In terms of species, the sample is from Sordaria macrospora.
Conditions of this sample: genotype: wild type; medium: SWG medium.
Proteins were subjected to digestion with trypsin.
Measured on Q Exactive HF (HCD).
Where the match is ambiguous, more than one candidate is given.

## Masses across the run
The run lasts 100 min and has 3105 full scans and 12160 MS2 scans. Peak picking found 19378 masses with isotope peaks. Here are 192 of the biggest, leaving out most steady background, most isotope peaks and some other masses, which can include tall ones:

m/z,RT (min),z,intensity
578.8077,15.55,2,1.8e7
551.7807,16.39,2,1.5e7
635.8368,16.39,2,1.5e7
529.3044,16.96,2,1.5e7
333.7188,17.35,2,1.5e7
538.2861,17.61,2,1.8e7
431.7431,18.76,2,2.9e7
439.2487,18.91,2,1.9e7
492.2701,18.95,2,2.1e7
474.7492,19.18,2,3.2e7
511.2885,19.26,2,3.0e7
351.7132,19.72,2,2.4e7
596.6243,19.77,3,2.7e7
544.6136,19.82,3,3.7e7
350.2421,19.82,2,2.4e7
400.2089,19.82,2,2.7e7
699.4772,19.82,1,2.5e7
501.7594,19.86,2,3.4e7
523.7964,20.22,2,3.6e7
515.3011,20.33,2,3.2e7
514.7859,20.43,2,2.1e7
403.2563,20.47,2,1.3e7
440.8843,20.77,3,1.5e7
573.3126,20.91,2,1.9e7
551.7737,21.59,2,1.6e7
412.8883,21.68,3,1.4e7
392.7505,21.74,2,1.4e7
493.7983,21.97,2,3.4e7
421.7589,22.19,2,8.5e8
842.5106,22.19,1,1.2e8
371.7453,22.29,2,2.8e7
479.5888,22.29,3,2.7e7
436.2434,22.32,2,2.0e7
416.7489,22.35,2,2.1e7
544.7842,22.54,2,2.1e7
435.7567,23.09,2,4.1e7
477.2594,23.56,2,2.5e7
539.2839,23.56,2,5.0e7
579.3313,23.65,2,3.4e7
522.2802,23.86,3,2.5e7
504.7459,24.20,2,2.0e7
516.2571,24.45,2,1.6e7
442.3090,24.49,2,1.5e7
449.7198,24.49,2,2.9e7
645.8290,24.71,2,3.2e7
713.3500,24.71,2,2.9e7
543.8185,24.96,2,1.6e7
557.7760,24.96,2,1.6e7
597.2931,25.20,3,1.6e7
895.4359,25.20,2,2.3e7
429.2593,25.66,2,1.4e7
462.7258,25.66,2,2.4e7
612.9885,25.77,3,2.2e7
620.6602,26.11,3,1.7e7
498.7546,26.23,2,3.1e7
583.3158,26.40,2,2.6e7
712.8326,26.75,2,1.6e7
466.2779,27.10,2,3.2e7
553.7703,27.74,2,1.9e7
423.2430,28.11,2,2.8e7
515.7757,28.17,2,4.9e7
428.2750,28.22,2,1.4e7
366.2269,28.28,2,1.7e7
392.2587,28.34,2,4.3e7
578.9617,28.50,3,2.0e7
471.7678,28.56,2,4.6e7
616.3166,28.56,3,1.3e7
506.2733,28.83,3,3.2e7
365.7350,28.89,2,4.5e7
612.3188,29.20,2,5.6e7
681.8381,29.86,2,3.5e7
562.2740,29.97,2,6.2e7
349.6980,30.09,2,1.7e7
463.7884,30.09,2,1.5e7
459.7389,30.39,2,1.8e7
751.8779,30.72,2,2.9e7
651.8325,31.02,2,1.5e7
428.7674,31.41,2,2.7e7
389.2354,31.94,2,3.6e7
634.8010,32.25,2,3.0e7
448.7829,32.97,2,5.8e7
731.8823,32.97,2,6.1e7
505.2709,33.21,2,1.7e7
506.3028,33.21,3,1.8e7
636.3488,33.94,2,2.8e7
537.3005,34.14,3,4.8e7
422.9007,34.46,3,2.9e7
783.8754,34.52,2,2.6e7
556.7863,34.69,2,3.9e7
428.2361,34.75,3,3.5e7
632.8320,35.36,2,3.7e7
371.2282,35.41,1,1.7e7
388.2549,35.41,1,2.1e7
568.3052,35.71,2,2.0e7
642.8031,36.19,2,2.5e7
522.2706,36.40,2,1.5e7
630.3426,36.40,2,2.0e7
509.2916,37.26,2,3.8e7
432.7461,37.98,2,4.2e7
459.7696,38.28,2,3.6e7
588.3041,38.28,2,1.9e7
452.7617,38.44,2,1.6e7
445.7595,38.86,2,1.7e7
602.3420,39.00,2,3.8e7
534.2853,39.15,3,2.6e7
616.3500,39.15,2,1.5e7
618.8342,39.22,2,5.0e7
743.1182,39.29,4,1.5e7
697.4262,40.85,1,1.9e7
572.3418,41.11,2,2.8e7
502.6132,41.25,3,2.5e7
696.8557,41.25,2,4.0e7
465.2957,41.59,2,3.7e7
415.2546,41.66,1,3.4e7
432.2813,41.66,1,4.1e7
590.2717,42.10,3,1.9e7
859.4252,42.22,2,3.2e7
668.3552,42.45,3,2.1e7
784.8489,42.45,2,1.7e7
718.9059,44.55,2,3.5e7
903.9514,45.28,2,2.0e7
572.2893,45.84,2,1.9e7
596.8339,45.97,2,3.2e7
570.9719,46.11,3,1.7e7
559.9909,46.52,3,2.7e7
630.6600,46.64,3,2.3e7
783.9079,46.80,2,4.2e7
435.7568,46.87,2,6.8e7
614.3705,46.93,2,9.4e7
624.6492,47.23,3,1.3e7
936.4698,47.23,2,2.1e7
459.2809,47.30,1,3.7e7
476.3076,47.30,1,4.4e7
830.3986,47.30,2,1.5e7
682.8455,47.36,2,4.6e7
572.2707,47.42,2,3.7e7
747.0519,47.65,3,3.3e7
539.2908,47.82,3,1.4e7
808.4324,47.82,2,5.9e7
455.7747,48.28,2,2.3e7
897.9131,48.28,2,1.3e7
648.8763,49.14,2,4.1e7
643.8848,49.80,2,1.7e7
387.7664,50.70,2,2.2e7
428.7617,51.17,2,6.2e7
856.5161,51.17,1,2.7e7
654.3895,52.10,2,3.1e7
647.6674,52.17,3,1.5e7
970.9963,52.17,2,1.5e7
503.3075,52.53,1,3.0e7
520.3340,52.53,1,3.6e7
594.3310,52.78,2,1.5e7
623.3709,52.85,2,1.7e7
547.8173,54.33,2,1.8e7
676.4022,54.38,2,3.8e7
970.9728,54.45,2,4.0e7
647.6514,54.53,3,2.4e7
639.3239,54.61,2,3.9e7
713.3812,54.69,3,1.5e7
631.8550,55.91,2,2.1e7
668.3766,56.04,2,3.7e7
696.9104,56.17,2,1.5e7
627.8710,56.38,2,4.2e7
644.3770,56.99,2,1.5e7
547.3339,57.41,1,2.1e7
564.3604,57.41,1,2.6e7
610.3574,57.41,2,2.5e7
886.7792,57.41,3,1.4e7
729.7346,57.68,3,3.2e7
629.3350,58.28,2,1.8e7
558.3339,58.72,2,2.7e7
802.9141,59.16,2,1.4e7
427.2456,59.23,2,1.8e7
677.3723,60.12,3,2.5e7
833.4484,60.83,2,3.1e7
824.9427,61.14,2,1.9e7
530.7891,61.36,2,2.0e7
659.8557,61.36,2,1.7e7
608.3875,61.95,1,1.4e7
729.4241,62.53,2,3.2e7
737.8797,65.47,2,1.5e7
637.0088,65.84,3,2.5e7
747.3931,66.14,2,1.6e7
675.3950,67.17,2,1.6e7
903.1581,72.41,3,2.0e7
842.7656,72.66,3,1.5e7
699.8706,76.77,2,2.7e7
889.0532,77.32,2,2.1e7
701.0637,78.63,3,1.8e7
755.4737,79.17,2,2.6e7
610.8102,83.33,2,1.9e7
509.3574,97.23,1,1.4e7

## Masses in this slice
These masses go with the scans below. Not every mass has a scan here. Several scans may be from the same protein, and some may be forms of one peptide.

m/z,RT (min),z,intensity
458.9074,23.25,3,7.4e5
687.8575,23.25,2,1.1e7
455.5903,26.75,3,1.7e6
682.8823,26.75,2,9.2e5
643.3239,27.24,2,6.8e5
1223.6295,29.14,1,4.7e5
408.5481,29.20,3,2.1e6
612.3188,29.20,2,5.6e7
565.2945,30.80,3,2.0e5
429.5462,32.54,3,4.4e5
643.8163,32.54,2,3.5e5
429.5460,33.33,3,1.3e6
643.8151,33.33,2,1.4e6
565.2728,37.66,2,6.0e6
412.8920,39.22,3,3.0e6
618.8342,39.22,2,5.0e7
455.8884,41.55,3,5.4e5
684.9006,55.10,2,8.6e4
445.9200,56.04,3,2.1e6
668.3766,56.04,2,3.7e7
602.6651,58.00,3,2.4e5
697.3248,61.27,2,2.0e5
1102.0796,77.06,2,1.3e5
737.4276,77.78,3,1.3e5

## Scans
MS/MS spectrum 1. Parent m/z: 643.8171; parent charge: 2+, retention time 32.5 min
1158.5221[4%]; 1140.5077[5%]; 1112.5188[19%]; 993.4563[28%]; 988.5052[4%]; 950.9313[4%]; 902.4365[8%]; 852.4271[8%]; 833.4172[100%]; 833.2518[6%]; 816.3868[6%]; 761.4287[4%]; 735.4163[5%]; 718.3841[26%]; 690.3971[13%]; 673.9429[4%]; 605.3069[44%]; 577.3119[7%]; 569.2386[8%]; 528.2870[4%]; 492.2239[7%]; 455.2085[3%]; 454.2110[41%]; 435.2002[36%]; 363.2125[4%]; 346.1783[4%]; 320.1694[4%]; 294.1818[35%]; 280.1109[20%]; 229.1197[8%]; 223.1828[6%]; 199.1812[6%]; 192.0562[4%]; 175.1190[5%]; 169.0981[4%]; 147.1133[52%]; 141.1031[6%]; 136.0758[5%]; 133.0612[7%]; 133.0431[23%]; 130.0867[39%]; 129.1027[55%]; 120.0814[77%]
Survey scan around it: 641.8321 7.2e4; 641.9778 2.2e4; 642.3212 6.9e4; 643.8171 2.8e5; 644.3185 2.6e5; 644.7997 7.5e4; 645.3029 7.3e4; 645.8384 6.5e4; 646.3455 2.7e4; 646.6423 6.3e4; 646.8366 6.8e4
Peptide: RYN(deam)GIIDC(cam)FK (firm)
Protein: ADP/ATP translocase (SMACR_08176, A0A8S8ZKH8)
Fragment annotation: 147.11 = y1, 294.18 = y2, 454.21 = y3, 569.24 = y4, 852.43 = y7, 320.17 = b2, 435.20 = b3, 492.22 = b4, 605.31 = b5, 718.38 = b6, 833.42 = b7, 993.46 = b8, 1140.51 = b9, 129.10 = y1-H2O, 130.09 = y1-NH3, 1112.52 = y9-H2O, 816.39 = b7-NH3, 577.31 = a5, 690.40 = a6, 229.12 = internal ID, 120.08 = imm(F), 133.04 = imm(C(cam)), 136.08 = imm(Y)

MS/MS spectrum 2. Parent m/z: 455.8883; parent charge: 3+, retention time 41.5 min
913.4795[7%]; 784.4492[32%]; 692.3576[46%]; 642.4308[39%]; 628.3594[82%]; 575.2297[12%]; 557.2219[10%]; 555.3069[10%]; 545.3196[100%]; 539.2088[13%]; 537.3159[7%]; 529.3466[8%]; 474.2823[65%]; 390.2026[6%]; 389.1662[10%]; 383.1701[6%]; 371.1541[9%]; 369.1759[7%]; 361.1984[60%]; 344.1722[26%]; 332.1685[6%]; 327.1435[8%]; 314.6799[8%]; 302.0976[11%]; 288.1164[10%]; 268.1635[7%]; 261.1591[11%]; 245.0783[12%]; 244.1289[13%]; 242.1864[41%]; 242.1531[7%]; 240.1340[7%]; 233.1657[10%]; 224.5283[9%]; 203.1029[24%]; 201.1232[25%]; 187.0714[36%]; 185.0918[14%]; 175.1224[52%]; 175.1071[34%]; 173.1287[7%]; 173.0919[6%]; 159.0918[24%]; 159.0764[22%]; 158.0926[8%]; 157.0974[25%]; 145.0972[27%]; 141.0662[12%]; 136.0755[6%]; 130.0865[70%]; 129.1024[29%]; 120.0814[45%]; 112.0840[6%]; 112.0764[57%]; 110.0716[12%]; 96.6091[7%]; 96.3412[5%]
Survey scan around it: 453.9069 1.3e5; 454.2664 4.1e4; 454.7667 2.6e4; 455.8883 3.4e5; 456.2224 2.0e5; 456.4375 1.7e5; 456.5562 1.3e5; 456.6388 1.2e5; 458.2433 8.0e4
Peptide: TTADEGVM(ox)ALWR (firm)
Protein: ADP/ATP translocase (SMACR_08176, A0A8S8ZKH8)
Fragment annotation: 361.20 = y2, 474.28 = y3, 545.32 = y4, 692.36 = y5, 203.10 = b2, 389.17 = b4, 575.23 = b6, 158.09 = y1-NH3, 344.17 = y2-NH3, 628.36 = y5-CH4SO, 784.45 = y7-CH4SO, 185.09 = b2-H2O, 371.15 = b4-H2O, 557.22 = b6-H2O, 175.11 = a2, 288.12 = internal TAD, 302.10 = internal DEG, 159.09 = imm(W)

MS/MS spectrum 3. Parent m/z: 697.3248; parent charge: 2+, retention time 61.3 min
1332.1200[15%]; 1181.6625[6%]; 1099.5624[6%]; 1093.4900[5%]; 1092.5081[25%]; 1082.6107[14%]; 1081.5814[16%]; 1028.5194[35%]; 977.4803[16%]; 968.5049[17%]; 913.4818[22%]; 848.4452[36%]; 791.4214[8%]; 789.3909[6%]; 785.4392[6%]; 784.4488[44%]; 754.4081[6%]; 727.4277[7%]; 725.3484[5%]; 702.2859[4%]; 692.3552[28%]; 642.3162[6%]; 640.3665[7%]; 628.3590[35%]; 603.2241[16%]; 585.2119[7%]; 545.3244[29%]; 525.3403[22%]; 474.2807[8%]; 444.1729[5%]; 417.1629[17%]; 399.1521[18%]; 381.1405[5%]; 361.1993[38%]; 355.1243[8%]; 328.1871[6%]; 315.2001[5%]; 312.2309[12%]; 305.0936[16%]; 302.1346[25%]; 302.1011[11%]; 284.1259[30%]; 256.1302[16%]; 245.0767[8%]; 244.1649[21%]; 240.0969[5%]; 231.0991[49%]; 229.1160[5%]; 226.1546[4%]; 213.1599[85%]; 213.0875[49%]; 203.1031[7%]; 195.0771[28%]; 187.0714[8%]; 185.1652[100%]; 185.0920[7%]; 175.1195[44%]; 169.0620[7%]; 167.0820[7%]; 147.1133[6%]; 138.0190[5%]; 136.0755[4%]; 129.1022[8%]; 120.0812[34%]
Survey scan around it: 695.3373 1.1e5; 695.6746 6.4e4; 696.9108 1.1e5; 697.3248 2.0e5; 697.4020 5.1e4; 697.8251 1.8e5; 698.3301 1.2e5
Relative to scan 2, the neutral mass is about 27.99 Da heavier. Shared peaks include scan 2's y2, y3, y4 and y5. Moved by the same mass: that scan's b2 to 231.10, b4 to 417.16, b6 to 603.22.
Peptide: (fo)-TTADEGVM(ox)ALWR (good)
Protein: ADP/ATP translocase (SMACR_08176, A0A8S8ZKH8)
Fragment annotation: 175.12 = y1, 361.20 = y2, 474.28 = y3, 545.32 = y4, 692.36 = y5, 791.42 = y6, 848.45 = y7, 977.48 = y8, 1092.51 = y9, 231.10 = b2, 302.13 = b3, 417.16 = b4, 603.22 = b6, 702.29 = b7, 628.36 = y5-CH4SO, 727.43 = y6-CH4SO, 784.45 = y7-CH4SO, 1028.52 = y9-CH4SO, 213.09 = b2-H2O, 284.13 = b3-H2O, 399.15 = b4-H2O, 585.21 = b6-H2O, 203.10 = a2

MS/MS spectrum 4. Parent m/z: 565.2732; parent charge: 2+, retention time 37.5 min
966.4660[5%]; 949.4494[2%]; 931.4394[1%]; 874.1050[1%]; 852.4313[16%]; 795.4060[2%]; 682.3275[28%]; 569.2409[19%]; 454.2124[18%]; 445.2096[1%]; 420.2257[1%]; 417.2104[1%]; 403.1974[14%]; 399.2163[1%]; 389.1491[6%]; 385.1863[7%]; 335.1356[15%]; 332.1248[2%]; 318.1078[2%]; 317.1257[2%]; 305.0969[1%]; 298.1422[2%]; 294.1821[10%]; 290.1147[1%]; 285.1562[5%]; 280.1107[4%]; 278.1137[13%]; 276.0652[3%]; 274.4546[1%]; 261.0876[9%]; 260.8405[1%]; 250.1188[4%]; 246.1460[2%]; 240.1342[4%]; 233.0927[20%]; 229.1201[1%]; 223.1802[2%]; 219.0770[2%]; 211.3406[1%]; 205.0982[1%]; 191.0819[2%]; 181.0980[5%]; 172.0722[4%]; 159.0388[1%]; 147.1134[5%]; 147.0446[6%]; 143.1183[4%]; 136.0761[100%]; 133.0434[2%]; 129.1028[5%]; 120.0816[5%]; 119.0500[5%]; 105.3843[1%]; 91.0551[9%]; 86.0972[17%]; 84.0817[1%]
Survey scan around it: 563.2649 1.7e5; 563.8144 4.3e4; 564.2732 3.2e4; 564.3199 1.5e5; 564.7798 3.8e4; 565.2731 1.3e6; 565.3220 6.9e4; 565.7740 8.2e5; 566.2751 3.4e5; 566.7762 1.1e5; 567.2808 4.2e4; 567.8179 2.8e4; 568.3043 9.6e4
Against scan 1, the neutral mass is about 157.09 Da lighter. The peaks in common include that scan's y1, y2, y3, y4 and y7. Moved by the same mass: that scan's b3 to 278.11 (b2 here), b4 to 335.14 (b3 here).
Peptide: YNGIIDC(cam)FK (firm)
Protein: ADP/ATP translocase (SMACR_08176, A0A8S8ZKH8)
Fragment annotation: 147.11 = y1, 294.18 = y2, 454.21 = y3, 569.24 = y4, 682.33 = y5, 795.41 = y6, 852.43 = y7, 966.47 = y8, 278.11 = b2, 335.14 = b3, 129.10 = y1-H2O, 949.45 = y8-NH3, 261.09 = b2-NH3, 317.13 = b3-H2O, 318.11 = b3-NH3, 250.12 = a2, 172.07 = internal NG, 229.12 = internal ID, 276.07 = internal DC(cam), 285.16 = internal NGI, 389.15 = internal IDC(cam), 84.08 = imm(K-NH3), 86.10 = imm(L/I), 120.08 = imm(F), 133.04 = imm(C(cam)), 136.08 = imm(Y)

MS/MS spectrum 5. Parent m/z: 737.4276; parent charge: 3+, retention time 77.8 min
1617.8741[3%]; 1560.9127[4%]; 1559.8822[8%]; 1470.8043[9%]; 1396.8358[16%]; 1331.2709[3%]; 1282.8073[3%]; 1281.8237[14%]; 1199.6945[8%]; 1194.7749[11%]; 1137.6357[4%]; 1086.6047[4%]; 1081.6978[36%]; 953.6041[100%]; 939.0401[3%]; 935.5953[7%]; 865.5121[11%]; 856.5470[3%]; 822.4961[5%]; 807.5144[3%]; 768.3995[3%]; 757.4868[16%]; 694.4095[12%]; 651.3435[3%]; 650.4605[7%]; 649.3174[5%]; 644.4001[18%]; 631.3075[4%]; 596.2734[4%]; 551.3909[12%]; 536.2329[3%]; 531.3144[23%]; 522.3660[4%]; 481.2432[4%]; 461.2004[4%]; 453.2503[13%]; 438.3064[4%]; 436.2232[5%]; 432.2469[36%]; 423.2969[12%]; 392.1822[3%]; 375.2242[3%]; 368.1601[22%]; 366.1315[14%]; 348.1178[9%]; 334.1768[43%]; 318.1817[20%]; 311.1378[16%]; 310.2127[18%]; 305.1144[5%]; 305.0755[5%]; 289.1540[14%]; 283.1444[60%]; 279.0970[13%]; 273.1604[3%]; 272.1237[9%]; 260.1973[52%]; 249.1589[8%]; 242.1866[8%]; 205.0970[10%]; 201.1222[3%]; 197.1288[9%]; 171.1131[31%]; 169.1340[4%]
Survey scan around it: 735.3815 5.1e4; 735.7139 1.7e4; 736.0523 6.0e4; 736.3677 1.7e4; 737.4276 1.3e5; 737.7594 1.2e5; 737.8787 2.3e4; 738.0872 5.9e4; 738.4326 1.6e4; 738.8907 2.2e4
Peptide: GLYFGLYDSIKPVLLVGDLK (good)
Protein: ADP/ATP translocase (SMACR_08176, A0A8S8ZKH8)
Fragment annotation: 260.20 = y2, 375.22 = y3, 432.25 = y4, 531.31 = y5, 644.40 = y6, 757.49 = y7, 856.55 = y8, 953.60 = y9, 1081.70 = y10, 1194.77 = y11, 1281.82 = y12, 1396.84 = y13, 1559.88 = y14, 865.51 = y16^2+, 939.04 = y17^2+, 171.11 = b2, 334.18 = b3, 481.24 = b4, 651.34 = b6, 242.19 = y2-H2O, 935.60 = y9-H2O, 453.25 = a4, 169.13 = internal PV-CO, 197.13 = internal PV, 201.12 = internal SI, 205.10 = internal FG, 272.12 = internal VGD, 279.10 = internal YD, 283.14 = internal YF-CO, 310.21 = internal PVL, 311.14 = internal YF, 318.18 = internal FGL, 348.12 = internal YDS-H2O, 366.13 = internal YDS, 368.16 = internal YFG, 392.18 = internal LYD, 423.30 = internal PVLL, 438.31 = internal IKPV, 522.37 = internal PVLLV

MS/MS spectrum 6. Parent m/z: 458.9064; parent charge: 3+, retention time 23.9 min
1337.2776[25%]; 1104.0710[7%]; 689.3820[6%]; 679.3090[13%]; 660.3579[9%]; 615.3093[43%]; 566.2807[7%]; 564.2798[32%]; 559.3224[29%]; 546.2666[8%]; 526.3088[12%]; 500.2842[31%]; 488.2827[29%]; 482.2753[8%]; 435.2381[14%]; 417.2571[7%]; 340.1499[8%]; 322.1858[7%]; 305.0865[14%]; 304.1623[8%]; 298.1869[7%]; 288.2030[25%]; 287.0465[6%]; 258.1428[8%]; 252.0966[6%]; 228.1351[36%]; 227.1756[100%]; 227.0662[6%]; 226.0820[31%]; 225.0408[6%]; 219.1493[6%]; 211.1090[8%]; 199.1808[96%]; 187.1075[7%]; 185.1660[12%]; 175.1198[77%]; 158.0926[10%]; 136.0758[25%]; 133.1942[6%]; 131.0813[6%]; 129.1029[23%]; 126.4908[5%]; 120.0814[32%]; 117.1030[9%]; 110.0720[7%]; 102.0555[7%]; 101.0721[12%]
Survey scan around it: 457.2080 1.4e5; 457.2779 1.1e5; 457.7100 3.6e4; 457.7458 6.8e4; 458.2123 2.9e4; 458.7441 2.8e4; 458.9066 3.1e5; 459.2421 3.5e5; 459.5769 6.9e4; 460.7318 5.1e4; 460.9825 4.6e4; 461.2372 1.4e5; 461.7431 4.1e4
Peptide: LLVQNQDEM(ox)IR (firm)
Protein: ADP/ATP translocase (SMACR_08176, A0A8S8ZKH8)
Fragment annotation: 175.12 = y1, 288.20 = y2, 435.24 = y3, 564.28 = y4, 679.31 = y5, 227.18 = b2, 158.09 = y1-NH3, 500.28 = y4-CH4SO, 546.27 = y4-H2O, 615.31 = y5-CH4SO, 199.18 = a2, 228.14 = internal VQ, 101.07 = imm(Q), 102.06 = imm(E)

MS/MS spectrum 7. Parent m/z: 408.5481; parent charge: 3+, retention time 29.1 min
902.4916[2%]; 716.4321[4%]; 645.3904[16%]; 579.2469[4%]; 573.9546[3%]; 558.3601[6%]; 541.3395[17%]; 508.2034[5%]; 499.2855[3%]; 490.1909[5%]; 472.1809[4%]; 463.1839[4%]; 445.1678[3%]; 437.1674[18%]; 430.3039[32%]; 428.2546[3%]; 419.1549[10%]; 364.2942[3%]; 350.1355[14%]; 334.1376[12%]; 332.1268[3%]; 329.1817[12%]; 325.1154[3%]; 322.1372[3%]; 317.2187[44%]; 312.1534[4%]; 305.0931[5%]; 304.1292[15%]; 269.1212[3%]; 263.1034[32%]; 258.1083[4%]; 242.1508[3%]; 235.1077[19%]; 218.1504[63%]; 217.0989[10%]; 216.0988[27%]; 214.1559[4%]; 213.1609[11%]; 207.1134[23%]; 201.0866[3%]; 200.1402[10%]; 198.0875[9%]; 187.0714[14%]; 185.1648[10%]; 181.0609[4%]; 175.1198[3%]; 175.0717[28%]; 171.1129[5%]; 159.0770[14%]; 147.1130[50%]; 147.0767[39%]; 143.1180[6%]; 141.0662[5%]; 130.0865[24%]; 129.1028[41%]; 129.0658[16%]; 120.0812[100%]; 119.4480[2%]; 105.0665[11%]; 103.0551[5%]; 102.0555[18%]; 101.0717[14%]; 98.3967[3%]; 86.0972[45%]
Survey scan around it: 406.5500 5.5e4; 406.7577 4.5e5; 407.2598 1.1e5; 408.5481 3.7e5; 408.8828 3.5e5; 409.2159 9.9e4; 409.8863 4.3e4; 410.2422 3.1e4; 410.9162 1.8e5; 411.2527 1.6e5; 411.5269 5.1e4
Peptide: SSFDAASQIVAK (firm)
Protein: ADP/ATP translocase (SMACR_08176, A0A8S8ZKH8)
Fragment annotation: 147.11 = y1, 218.15 = y2, 317.22 = y3, 430.30 = y4, 558.36 = y5, 645.39 = y6, 716.43 = y7, 902.49 = y9, 175.07 = b2, 322.14 = b3, 437.17 = b4, 508.20 = b5, 579.25 = b6, 129.10 = y1-H2O, 130.09 = y1-NH3, 200.14 = y2-H2O, 541.34 = y5-NH3, 304.13 = b3-H2O, 419.15 = b4-H2O, 490.19 = b5-H2O, 147.08 = a2, 141.07 = internal AS-H2O, 143.12 = internal VA-CO, 159.08 = internal AS, 171.11 = internal VA, 185.16 = internal IV-CO, 187.07 = internal DA, 198.09 = internal SQ-H2O, 207.11 = internal SF-CO, 213.16 = internal IV, 214.16 = internal QI-CO, 216.10 = internal SQ, 217.10 = internal SF-H2O, 235.11 = internal SF, 242.15 = internal QI, 258.11 = internal DAA, 263.10 = internal FD, 329.18 = internal SQI, 332.13 = internal SFD-H2O, 334.14 = internal FDA, 350.14 = internal SFD, 86.10 = imm(L/I), 101.07 = imm(Q), 120.08 = imm(F)

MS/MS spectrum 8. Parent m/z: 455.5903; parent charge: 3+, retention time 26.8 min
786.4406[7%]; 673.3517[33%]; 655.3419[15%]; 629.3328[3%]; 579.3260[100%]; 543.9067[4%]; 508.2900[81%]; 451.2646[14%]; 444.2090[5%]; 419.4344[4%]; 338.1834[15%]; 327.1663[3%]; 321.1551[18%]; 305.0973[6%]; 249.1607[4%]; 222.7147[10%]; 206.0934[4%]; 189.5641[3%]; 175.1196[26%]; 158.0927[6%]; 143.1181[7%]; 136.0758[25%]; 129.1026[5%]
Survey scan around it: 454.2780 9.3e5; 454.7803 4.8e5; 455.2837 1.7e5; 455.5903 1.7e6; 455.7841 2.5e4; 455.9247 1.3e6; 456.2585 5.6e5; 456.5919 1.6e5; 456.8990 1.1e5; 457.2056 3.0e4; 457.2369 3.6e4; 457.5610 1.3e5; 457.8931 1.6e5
Peptide: KTIASDGIAGLYR (firm)
Protein: ADP/ATP translocase (SMACR_08176, A0A8S8ZKH8)
Fragment annotation: 175.12 = y1, 338.18 = y2, 451.26 = y3, 508.29 = y4, 579.33 = y5, 673.35 = b7, 786.44 = b8, 158.09 = y1-NH3, 321.16 = y2-NH3, 655.34 = b7-H2O, 136.08 = imm(Y)

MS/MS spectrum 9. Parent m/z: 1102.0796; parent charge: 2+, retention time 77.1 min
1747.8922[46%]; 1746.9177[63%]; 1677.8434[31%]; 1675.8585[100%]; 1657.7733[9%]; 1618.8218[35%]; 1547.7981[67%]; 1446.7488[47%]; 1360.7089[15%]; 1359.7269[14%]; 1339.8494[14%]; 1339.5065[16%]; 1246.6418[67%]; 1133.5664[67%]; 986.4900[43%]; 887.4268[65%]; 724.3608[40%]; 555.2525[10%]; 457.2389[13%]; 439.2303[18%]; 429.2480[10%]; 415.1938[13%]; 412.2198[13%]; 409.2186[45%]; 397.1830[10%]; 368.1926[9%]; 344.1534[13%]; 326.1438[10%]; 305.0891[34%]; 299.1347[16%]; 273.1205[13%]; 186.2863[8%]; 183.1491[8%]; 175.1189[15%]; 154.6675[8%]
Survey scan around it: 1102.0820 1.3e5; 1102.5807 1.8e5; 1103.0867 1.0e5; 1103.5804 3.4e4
Peptide: LASGGAAGATSLLFVYSLDYAR (firm)
Protein: ADP/ATP translocase (SMACR_08176, A0A8S8ZKH8)
Fragment annotation: 175.12 = y1, 409.22 = y3, 724.36 = y6, 887.43 = y7, 986.49 = y8, 1133.57 = y9, 1246.64 = y10, 1359.73 = y11, 1446.75 = y12, 1547.80 = y13, 1618.82 = y14, 1675.86 = y15, 1746.92 = y16, 457.24 = b6, 368.19 = b5-H2O, 439.23 = b6-H2O, 273.12 = internal ASGG

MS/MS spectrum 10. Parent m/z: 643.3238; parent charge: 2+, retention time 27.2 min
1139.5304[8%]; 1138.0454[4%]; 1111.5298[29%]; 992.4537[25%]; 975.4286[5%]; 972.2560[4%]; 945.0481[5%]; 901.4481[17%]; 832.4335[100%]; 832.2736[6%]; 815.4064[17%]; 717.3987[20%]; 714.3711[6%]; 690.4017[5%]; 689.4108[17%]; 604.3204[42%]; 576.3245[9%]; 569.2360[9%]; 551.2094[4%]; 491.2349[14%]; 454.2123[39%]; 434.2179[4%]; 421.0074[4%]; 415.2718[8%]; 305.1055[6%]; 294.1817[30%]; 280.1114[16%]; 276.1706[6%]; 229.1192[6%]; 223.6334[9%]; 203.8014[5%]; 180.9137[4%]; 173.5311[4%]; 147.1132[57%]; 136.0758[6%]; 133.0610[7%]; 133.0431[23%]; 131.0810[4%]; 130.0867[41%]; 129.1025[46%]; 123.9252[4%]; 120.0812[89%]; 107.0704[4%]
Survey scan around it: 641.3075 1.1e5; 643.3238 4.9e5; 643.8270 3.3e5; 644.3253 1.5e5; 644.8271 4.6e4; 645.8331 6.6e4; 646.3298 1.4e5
Relative to scan 1, this peptide measures about 0.99 Da lighter. Recurring here: that scan's y1, y2, y3 and y4. Shifted by that mass: scan 1's b3 to 434.22, b4 to 491.23, b5 to 604.32, b6 to 717.40, b7 to 832.43.
Peptide: RYNGIIDC(cam)FK (firm)
Protein: ADP/ATP translocase (SMACR_08176, A0A8S8ZKH8)
Fragment annotation: 147.11 = y1, 294.18 = y2, 454.21 = y3, 569.24 = y4, 434.22 = b3, 491.23 = b4, 604.32 = b5, 717.40 = b6, 832.43 = b7, 992.45 = b8, 1139.53 = b9, 129.10 = y1-H2O, 130.09 = y1-NH3, 276.17 = y2-H2O, 1111.53 = y9-H2O, 815.41 = b7-NH3, 975.43 = b8-NH3, 576.32 = a5, 689.41 = a6, 229.12 = internal ID, 120.08 = imm(F), 133.04 = imm(C(cam)), 136.08 = imm(Y)

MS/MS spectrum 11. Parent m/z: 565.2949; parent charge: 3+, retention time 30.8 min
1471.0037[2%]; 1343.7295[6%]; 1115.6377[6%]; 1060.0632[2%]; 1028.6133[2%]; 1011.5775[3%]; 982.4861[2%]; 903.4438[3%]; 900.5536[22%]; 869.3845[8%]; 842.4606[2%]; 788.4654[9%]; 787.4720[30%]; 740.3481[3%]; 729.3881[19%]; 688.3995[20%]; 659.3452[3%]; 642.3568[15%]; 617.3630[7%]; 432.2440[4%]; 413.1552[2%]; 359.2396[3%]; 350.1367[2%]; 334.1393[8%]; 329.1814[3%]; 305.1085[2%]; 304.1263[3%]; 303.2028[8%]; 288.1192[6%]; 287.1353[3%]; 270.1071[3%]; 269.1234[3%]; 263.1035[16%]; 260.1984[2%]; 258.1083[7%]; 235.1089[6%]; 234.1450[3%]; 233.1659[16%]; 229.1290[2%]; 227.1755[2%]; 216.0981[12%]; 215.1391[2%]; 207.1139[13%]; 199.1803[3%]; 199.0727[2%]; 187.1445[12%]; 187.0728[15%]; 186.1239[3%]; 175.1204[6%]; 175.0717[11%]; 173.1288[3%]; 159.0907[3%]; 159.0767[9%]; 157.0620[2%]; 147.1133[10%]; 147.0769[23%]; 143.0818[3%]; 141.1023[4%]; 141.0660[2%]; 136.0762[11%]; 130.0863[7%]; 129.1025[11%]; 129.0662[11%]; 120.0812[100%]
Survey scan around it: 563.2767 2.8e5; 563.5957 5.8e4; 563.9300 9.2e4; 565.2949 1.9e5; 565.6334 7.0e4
Compared with scan 7, the neutral mass is about 470.24 Da heavier. Shared peaks include scan 7's b2 and y1. Shifted by that mass: scan 7's y2 to 688.40 (y6 here), y3 to 787.47 (y7 here), y4 to 900.55 (y8 here), y5 to 1028.61 (y9 here), y6 to 1115.64 (y10 here).
Peptide: SSFDAASQIVAK(cam)EGVK (tentative); alternatively SSFDAASQIVAKE(cam)GVK (speculative)
The doubt is over which residue is modified.
Protein: ADP/ATP translocase (SMACR_08176, A0A8S8ZKH8), if the peptide is right
Fragment annotation, assuming the first: 147.11 = y1, 303.20 = y3, 432.24 = y4, 617.36 = y5, 688.40 = y6, 787.47 = y7, 900.55 = y8, 1028.61 = y9, 1115.64 = y10, 175.07 = b2, 129.10 = y1-H2O, 130.09 = y1-NH3, 1011.58 = y9-NH3, 157.06 = b2-H2O, 304.13 = b3-H2O, 147.08 = a2, 141.07 = internal AS-H2O, 143.08 = internal AA, 159.08 = internal AS, 187.07 = internal DA, 207.11 = internal SF-CO, 216.10 = internal SQ, 235.11 = internal SF, 258.11 = internal DAA, 263.10 = internal FD, 269.12 = internal ASQ-H2O, 287.14 = internal ASQ, 329.18 = internal SQI, 334.14 = internal FDA, 350.14 = internal SFD, 120.08 = imm(F)

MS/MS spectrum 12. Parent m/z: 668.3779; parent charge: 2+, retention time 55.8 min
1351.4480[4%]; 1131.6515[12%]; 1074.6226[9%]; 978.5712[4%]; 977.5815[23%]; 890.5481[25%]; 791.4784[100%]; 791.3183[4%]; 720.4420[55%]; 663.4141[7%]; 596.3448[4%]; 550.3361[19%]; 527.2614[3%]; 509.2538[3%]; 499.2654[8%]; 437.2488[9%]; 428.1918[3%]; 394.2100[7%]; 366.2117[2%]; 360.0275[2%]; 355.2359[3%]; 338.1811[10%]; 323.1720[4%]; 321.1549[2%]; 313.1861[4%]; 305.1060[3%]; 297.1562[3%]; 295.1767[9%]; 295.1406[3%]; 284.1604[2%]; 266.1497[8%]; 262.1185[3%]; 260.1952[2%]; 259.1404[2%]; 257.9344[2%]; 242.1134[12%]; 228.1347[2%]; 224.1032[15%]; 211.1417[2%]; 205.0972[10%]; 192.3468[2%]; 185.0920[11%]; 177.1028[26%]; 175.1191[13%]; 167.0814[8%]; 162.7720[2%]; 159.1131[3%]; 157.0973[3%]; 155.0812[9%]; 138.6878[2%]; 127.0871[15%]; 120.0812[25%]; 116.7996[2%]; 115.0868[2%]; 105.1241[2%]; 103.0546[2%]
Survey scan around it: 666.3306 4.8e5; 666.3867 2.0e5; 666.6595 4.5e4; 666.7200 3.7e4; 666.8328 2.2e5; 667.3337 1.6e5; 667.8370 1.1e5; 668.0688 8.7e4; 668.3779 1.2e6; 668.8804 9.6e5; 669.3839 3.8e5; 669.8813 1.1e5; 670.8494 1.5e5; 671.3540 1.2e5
Peptide: GFGPSVAGIIVYR (firm)
Protein: ADP/ATP translocase (SMACR_08176, A0A8S8ZKH8)
Fragment annotation: 175.12 = y1, 338.18 = y2, 437.25 = y3, 550.34 = y4, 663.41 = y5, 720.44 = y6, 791.48 = y7, 890.55 = y8, 977.58 = y9, 1074.62 = y10, 1131.65 = y11, 205.10 = b2, 262.12 = b3, 321.15 = y2-NH3, 428.19 = b5-H2O, 527.26 = b6-H2O, 177.10 = a2, 127.09 = internal GP-CO, 155.08 = internal GP, 157.10 = internal PS-CO, 167.08 = internal PS-H2O, 185.09 = internal PS, 224.10 = internal GPS-H2O, 228.13 = internal VAG, 242.11 = internal GPS, 266.15 = internal PSV-H2O, 284.16 = internal PSV, 355.24 = internal AGII, 120.08 = imm(F)

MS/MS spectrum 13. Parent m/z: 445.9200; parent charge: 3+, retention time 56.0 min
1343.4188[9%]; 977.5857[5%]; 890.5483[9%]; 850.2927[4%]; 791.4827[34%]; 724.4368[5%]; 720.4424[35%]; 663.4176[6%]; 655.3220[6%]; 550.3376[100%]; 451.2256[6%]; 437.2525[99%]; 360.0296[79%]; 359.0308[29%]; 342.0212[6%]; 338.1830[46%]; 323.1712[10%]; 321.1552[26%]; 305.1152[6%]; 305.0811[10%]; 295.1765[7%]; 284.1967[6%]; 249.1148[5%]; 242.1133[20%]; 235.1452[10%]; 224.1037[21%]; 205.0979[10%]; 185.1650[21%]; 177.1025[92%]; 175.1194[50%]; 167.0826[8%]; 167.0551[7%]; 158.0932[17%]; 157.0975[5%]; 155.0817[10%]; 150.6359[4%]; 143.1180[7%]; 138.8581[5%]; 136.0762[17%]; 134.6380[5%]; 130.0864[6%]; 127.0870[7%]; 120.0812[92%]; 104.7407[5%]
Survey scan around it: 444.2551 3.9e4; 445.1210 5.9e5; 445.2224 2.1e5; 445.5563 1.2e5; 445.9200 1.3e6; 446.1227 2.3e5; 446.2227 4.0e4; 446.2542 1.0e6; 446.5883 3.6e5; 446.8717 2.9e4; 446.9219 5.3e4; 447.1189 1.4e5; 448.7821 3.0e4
The same neutral mass as scan 12, at another charge and at about the same time. Recurring here: that scan's y2, y3, y4, y5, y6, y7, y8 and y9.
Peptide: GFGPSVAGIIVYR (firm)
Protein: ADP/ATP translocase (SMACR_08176, A0A8S8ZKH8)
Fragment annotation: 175.12 = y1, 338.18 = y2, 437.25 = y3, 550.34 = y4, 663.42 = y5, 720.44 = y6, 791.48 = y7, 890.55 = y8, 977.59 = y9, 205.10 = b2, 158.09 = y1-NH3, 321.16 = y2-NH3, 655.32 = b8-H2O, 177.10 = a2, 127.09 = internal GP-CO, 155.08 = internal GP, 224.10 = internal GPS-H2O, 242.11 = internal GPS, 284.20 = internal GII, 120.08 = imm(F), 136.08 = imm(Y)

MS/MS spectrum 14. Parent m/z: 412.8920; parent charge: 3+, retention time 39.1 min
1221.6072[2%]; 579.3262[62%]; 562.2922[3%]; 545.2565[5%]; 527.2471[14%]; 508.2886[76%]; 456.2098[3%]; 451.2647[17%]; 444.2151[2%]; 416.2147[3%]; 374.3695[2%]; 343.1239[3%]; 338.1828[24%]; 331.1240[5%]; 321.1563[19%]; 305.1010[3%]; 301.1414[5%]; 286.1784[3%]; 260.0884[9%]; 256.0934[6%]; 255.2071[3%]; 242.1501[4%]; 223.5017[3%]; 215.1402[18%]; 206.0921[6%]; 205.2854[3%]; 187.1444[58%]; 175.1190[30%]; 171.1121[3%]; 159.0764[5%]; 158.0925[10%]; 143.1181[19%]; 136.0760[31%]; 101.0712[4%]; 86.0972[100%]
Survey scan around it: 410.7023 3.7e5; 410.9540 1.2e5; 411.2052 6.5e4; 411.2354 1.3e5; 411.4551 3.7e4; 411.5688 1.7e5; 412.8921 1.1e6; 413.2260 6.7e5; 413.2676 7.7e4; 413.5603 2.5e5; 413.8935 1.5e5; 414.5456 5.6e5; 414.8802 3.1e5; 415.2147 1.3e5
Against scan 8, this peptide measures about 128.09 Da lighter. Shared peaks include scan 8's y1, y2, y3, y4 and y5. Moved by the same mass: that scan's b7 to 545.26 (b6 here).
Peptide: TIASDGIAGLYR (firm)
Protein: ADP/ATP translocase (SMACR_08176, A0A8S8ZKH8)
Fragment annotation: 175.12 = y1, 338.18 = y2, 451.26 = y3, 508.29 = y4, 579.33 = y5, 215.14 = b2, 286.18 = b3, 545.26 = b6, 158.09 = y1-NH3, 321.16 = y2-NH3, 527.25 = b6-H2O, 187.14 = a2, 143.12 = internal GI-CO, 159.08 = internal AS, 171.11 = internal GI, 242.15 = internal GIA, 260.09 = internal SDG, 331.12 = internal ASDG, 86.10 = imm(L/I), 136.08 = imm(Y)

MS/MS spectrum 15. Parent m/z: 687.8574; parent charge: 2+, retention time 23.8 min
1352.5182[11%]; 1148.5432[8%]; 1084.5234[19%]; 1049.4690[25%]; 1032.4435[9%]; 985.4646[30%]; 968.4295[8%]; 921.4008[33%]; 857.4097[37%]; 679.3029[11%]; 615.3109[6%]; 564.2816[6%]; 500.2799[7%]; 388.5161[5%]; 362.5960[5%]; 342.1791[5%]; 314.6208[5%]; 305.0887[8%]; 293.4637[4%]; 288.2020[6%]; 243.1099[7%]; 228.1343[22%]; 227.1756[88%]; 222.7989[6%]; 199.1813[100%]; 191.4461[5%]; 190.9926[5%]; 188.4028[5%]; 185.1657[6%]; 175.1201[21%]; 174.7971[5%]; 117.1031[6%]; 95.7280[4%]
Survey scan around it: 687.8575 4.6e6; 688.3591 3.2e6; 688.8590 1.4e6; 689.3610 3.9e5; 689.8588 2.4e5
The same neutral mass as scan 6, at another charge and at about the same time. The peaks in common include scan 6's b2, y1, y2, y4 and y5.
Peptide: LLVQNQDEM(ox)IR (firm)
Protein: ADP/ATP translocase (SMACR_08176, A0A8S8ZKH8)
Fragment annotation: 175.12 = y1, 288.20 = y2, 564.28 = y4, 679.30 = y5, 921.40 = y7, 1049.47 = y8, 1148.54 = y9, 227.18 = b2, 500.28 = y4-CH4SO, 615.31 = y5-CH4SO, 857.41 = y7-CH4SO, 985.46 = y8-CH4SO, 1032.44 = y8-NH3, 199.18 = a2, 228.13 = internal VQ, 243.11 = internal QN, 342.18 = internal VQN

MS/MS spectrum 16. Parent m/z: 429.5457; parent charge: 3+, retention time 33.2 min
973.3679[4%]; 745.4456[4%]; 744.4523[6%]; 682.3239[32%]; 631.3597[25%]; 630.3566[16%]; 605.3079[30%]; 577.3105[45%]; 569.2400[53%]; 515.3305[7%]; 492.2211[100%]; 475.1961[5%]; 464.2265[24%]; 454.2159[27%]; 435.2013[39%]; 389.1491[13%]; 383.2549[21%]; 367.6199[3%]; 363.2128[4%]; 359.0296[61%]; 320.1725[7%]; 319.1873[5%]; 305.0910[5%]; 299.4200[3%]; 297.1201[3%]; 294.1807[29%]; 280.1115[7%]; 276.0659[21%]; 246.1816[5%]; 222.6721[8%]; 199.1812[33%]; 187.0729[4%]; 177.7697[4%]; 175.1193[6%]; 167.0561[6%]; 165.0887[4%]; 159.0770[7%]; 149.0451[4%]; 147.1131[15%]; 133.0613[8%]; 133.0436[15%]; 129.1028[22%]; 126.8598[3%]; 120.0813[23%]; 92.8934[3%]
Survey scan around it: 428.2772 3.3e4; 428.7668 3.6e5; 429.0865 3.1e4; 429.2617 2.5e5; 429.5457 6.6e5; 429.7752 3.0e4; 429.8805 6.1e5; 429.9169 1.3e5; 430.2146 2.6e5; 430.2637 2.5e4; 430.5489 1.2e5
The same neutral mass as scan 1, in a different charge state. Shared peaks include scan 1's b2, b3, b4, b5, y1, y2, y3 and y4.
Peptide: RYN(deam)GIIDC(cam)FK (firm)
Protein: ADP/ATP translocase (SMACR_08176, A0A8S8ZKH8)
Fragment annotation: 147.11 = y1, 294.18 = y2, 454.22 = y3, 569.24 = y4, 682.32 = y5, 320.17 = b2, 435.20 = b3, 492.22 = b4, 605.31 = b5, 129.10 = y1-H2O, 475.20 = b4-NH3, 464.23 = a4, 577.31 = a5, 276.07 = internal DC(cam), 389.15 = internal IDC(cam), 120.08 = imm(F), 133.04 = imm(C(cam))

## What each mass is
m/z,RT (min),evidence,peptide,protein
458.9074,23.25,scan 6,LLVQNQDEM(ox)IR,ADP/ATP translocase (A0A8S8ZKH8)
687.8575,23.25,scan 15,LLVQNQDEM(ox)IR,ADP/ATP translocase (A0A8S8ZKH8)
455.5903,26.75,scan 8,KTIASDGIAGLYR,ADP/ATP translocase (A0A8S8ZKH8)
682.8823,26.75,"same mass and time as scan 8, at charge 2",KTIASDGIAGLYR,ADP/ATP translocase (A0A8S8ZKH8)
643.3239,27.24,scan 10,RYNGIIDC(cam)FK,ADP/ATP translocase (A0A8S8ZKH8)
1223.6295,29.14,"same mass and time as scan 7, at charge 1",SSFDAASQIVAK,ADP/ATP translocase (A0A8S8ZKH8)
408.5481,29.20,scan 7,SSFDAASQIVAK,ADP/ATP translocase (A0A8S8ZKH8)
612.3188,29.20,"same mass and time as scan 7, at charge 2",SSFDAASQIVAK,ADP/ATP translocase (A0A8S8ZKH8)
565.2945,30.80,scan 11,SSFDAASQIVAK(cam)EGVK (uncertain),"ADP/ATP translocase (A0A8S8ZKH8), if the peptide is right"
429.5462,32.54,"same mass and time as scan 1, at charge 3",RYN(deam)GIIDC(cam)FK,ADP/ATP translocase (A0A8S8ZKH8)
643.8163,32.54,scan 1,RYN(deam)GIIDC(cam)FK,ADP/ATP translocase (A0A8S8ZKH8)
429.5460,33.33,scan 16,RYN(deam)GIIDC(cam)FK,ADP/ATP translocase (A0A8S8ZKH8)
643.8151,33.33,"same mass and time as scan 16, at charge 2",RYN(deam)GIIDC(cam)FK,ADP/ATP translocase (A0A8S8ZKH8)
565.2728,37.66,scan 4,YNGIIDC(cam)FK,ADP/ATP translocase (A0A8S8ZKH8)
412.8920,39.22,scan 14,TIASDGIAGLYR,ADP/ATP translocase (A0A8S8ZKH8)
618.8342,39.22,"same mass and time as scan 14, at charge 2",TIASDGIAGLYR,ADP/ATP translocase (A0A8S8ZKH8)
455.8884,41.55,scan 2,TTADEGVM(ox)ALWR,ADP/ATP translocase (A0A8S8ZKH8)
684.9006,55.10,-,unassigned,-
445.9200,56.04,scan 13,GFGPSVAGIIVYR,ADP/ATP translocase (A0A8S8ZKH8)
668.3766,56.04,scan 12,GFGPSVAGIIVYR,ADP/ATP translocase (A0A8S8ZKH8)
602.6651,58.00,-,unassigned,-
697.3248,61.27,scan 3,(fo)-TTADEGVM(ox)ALWR,ADP/ATP translocase (A0A8S8ZKH8)
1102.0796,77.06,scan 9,LASGGAAGATSLLFVYSLDYAR,ADP/ATP translocase (A0A8S8ZKH8)
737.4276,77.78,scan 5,GLYFGLYDSIKPVLLVGDLK,ADP/ATP translocase (A0A8S8ZKH8)

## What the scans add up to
- Scans 1, 2, 3, 4, 5, 6, 7, 8, 9, 10, 12, 13, 14, 15 and 16: 10 peptides of ADP/ATP translocase (SMACR_08176, A0A8S8ZKH8). These scans cover residues 39-49, 56-65, 67-78, 122-143, 170-215 and 258-269 of its 313 residues. Scan 11 may belong here too.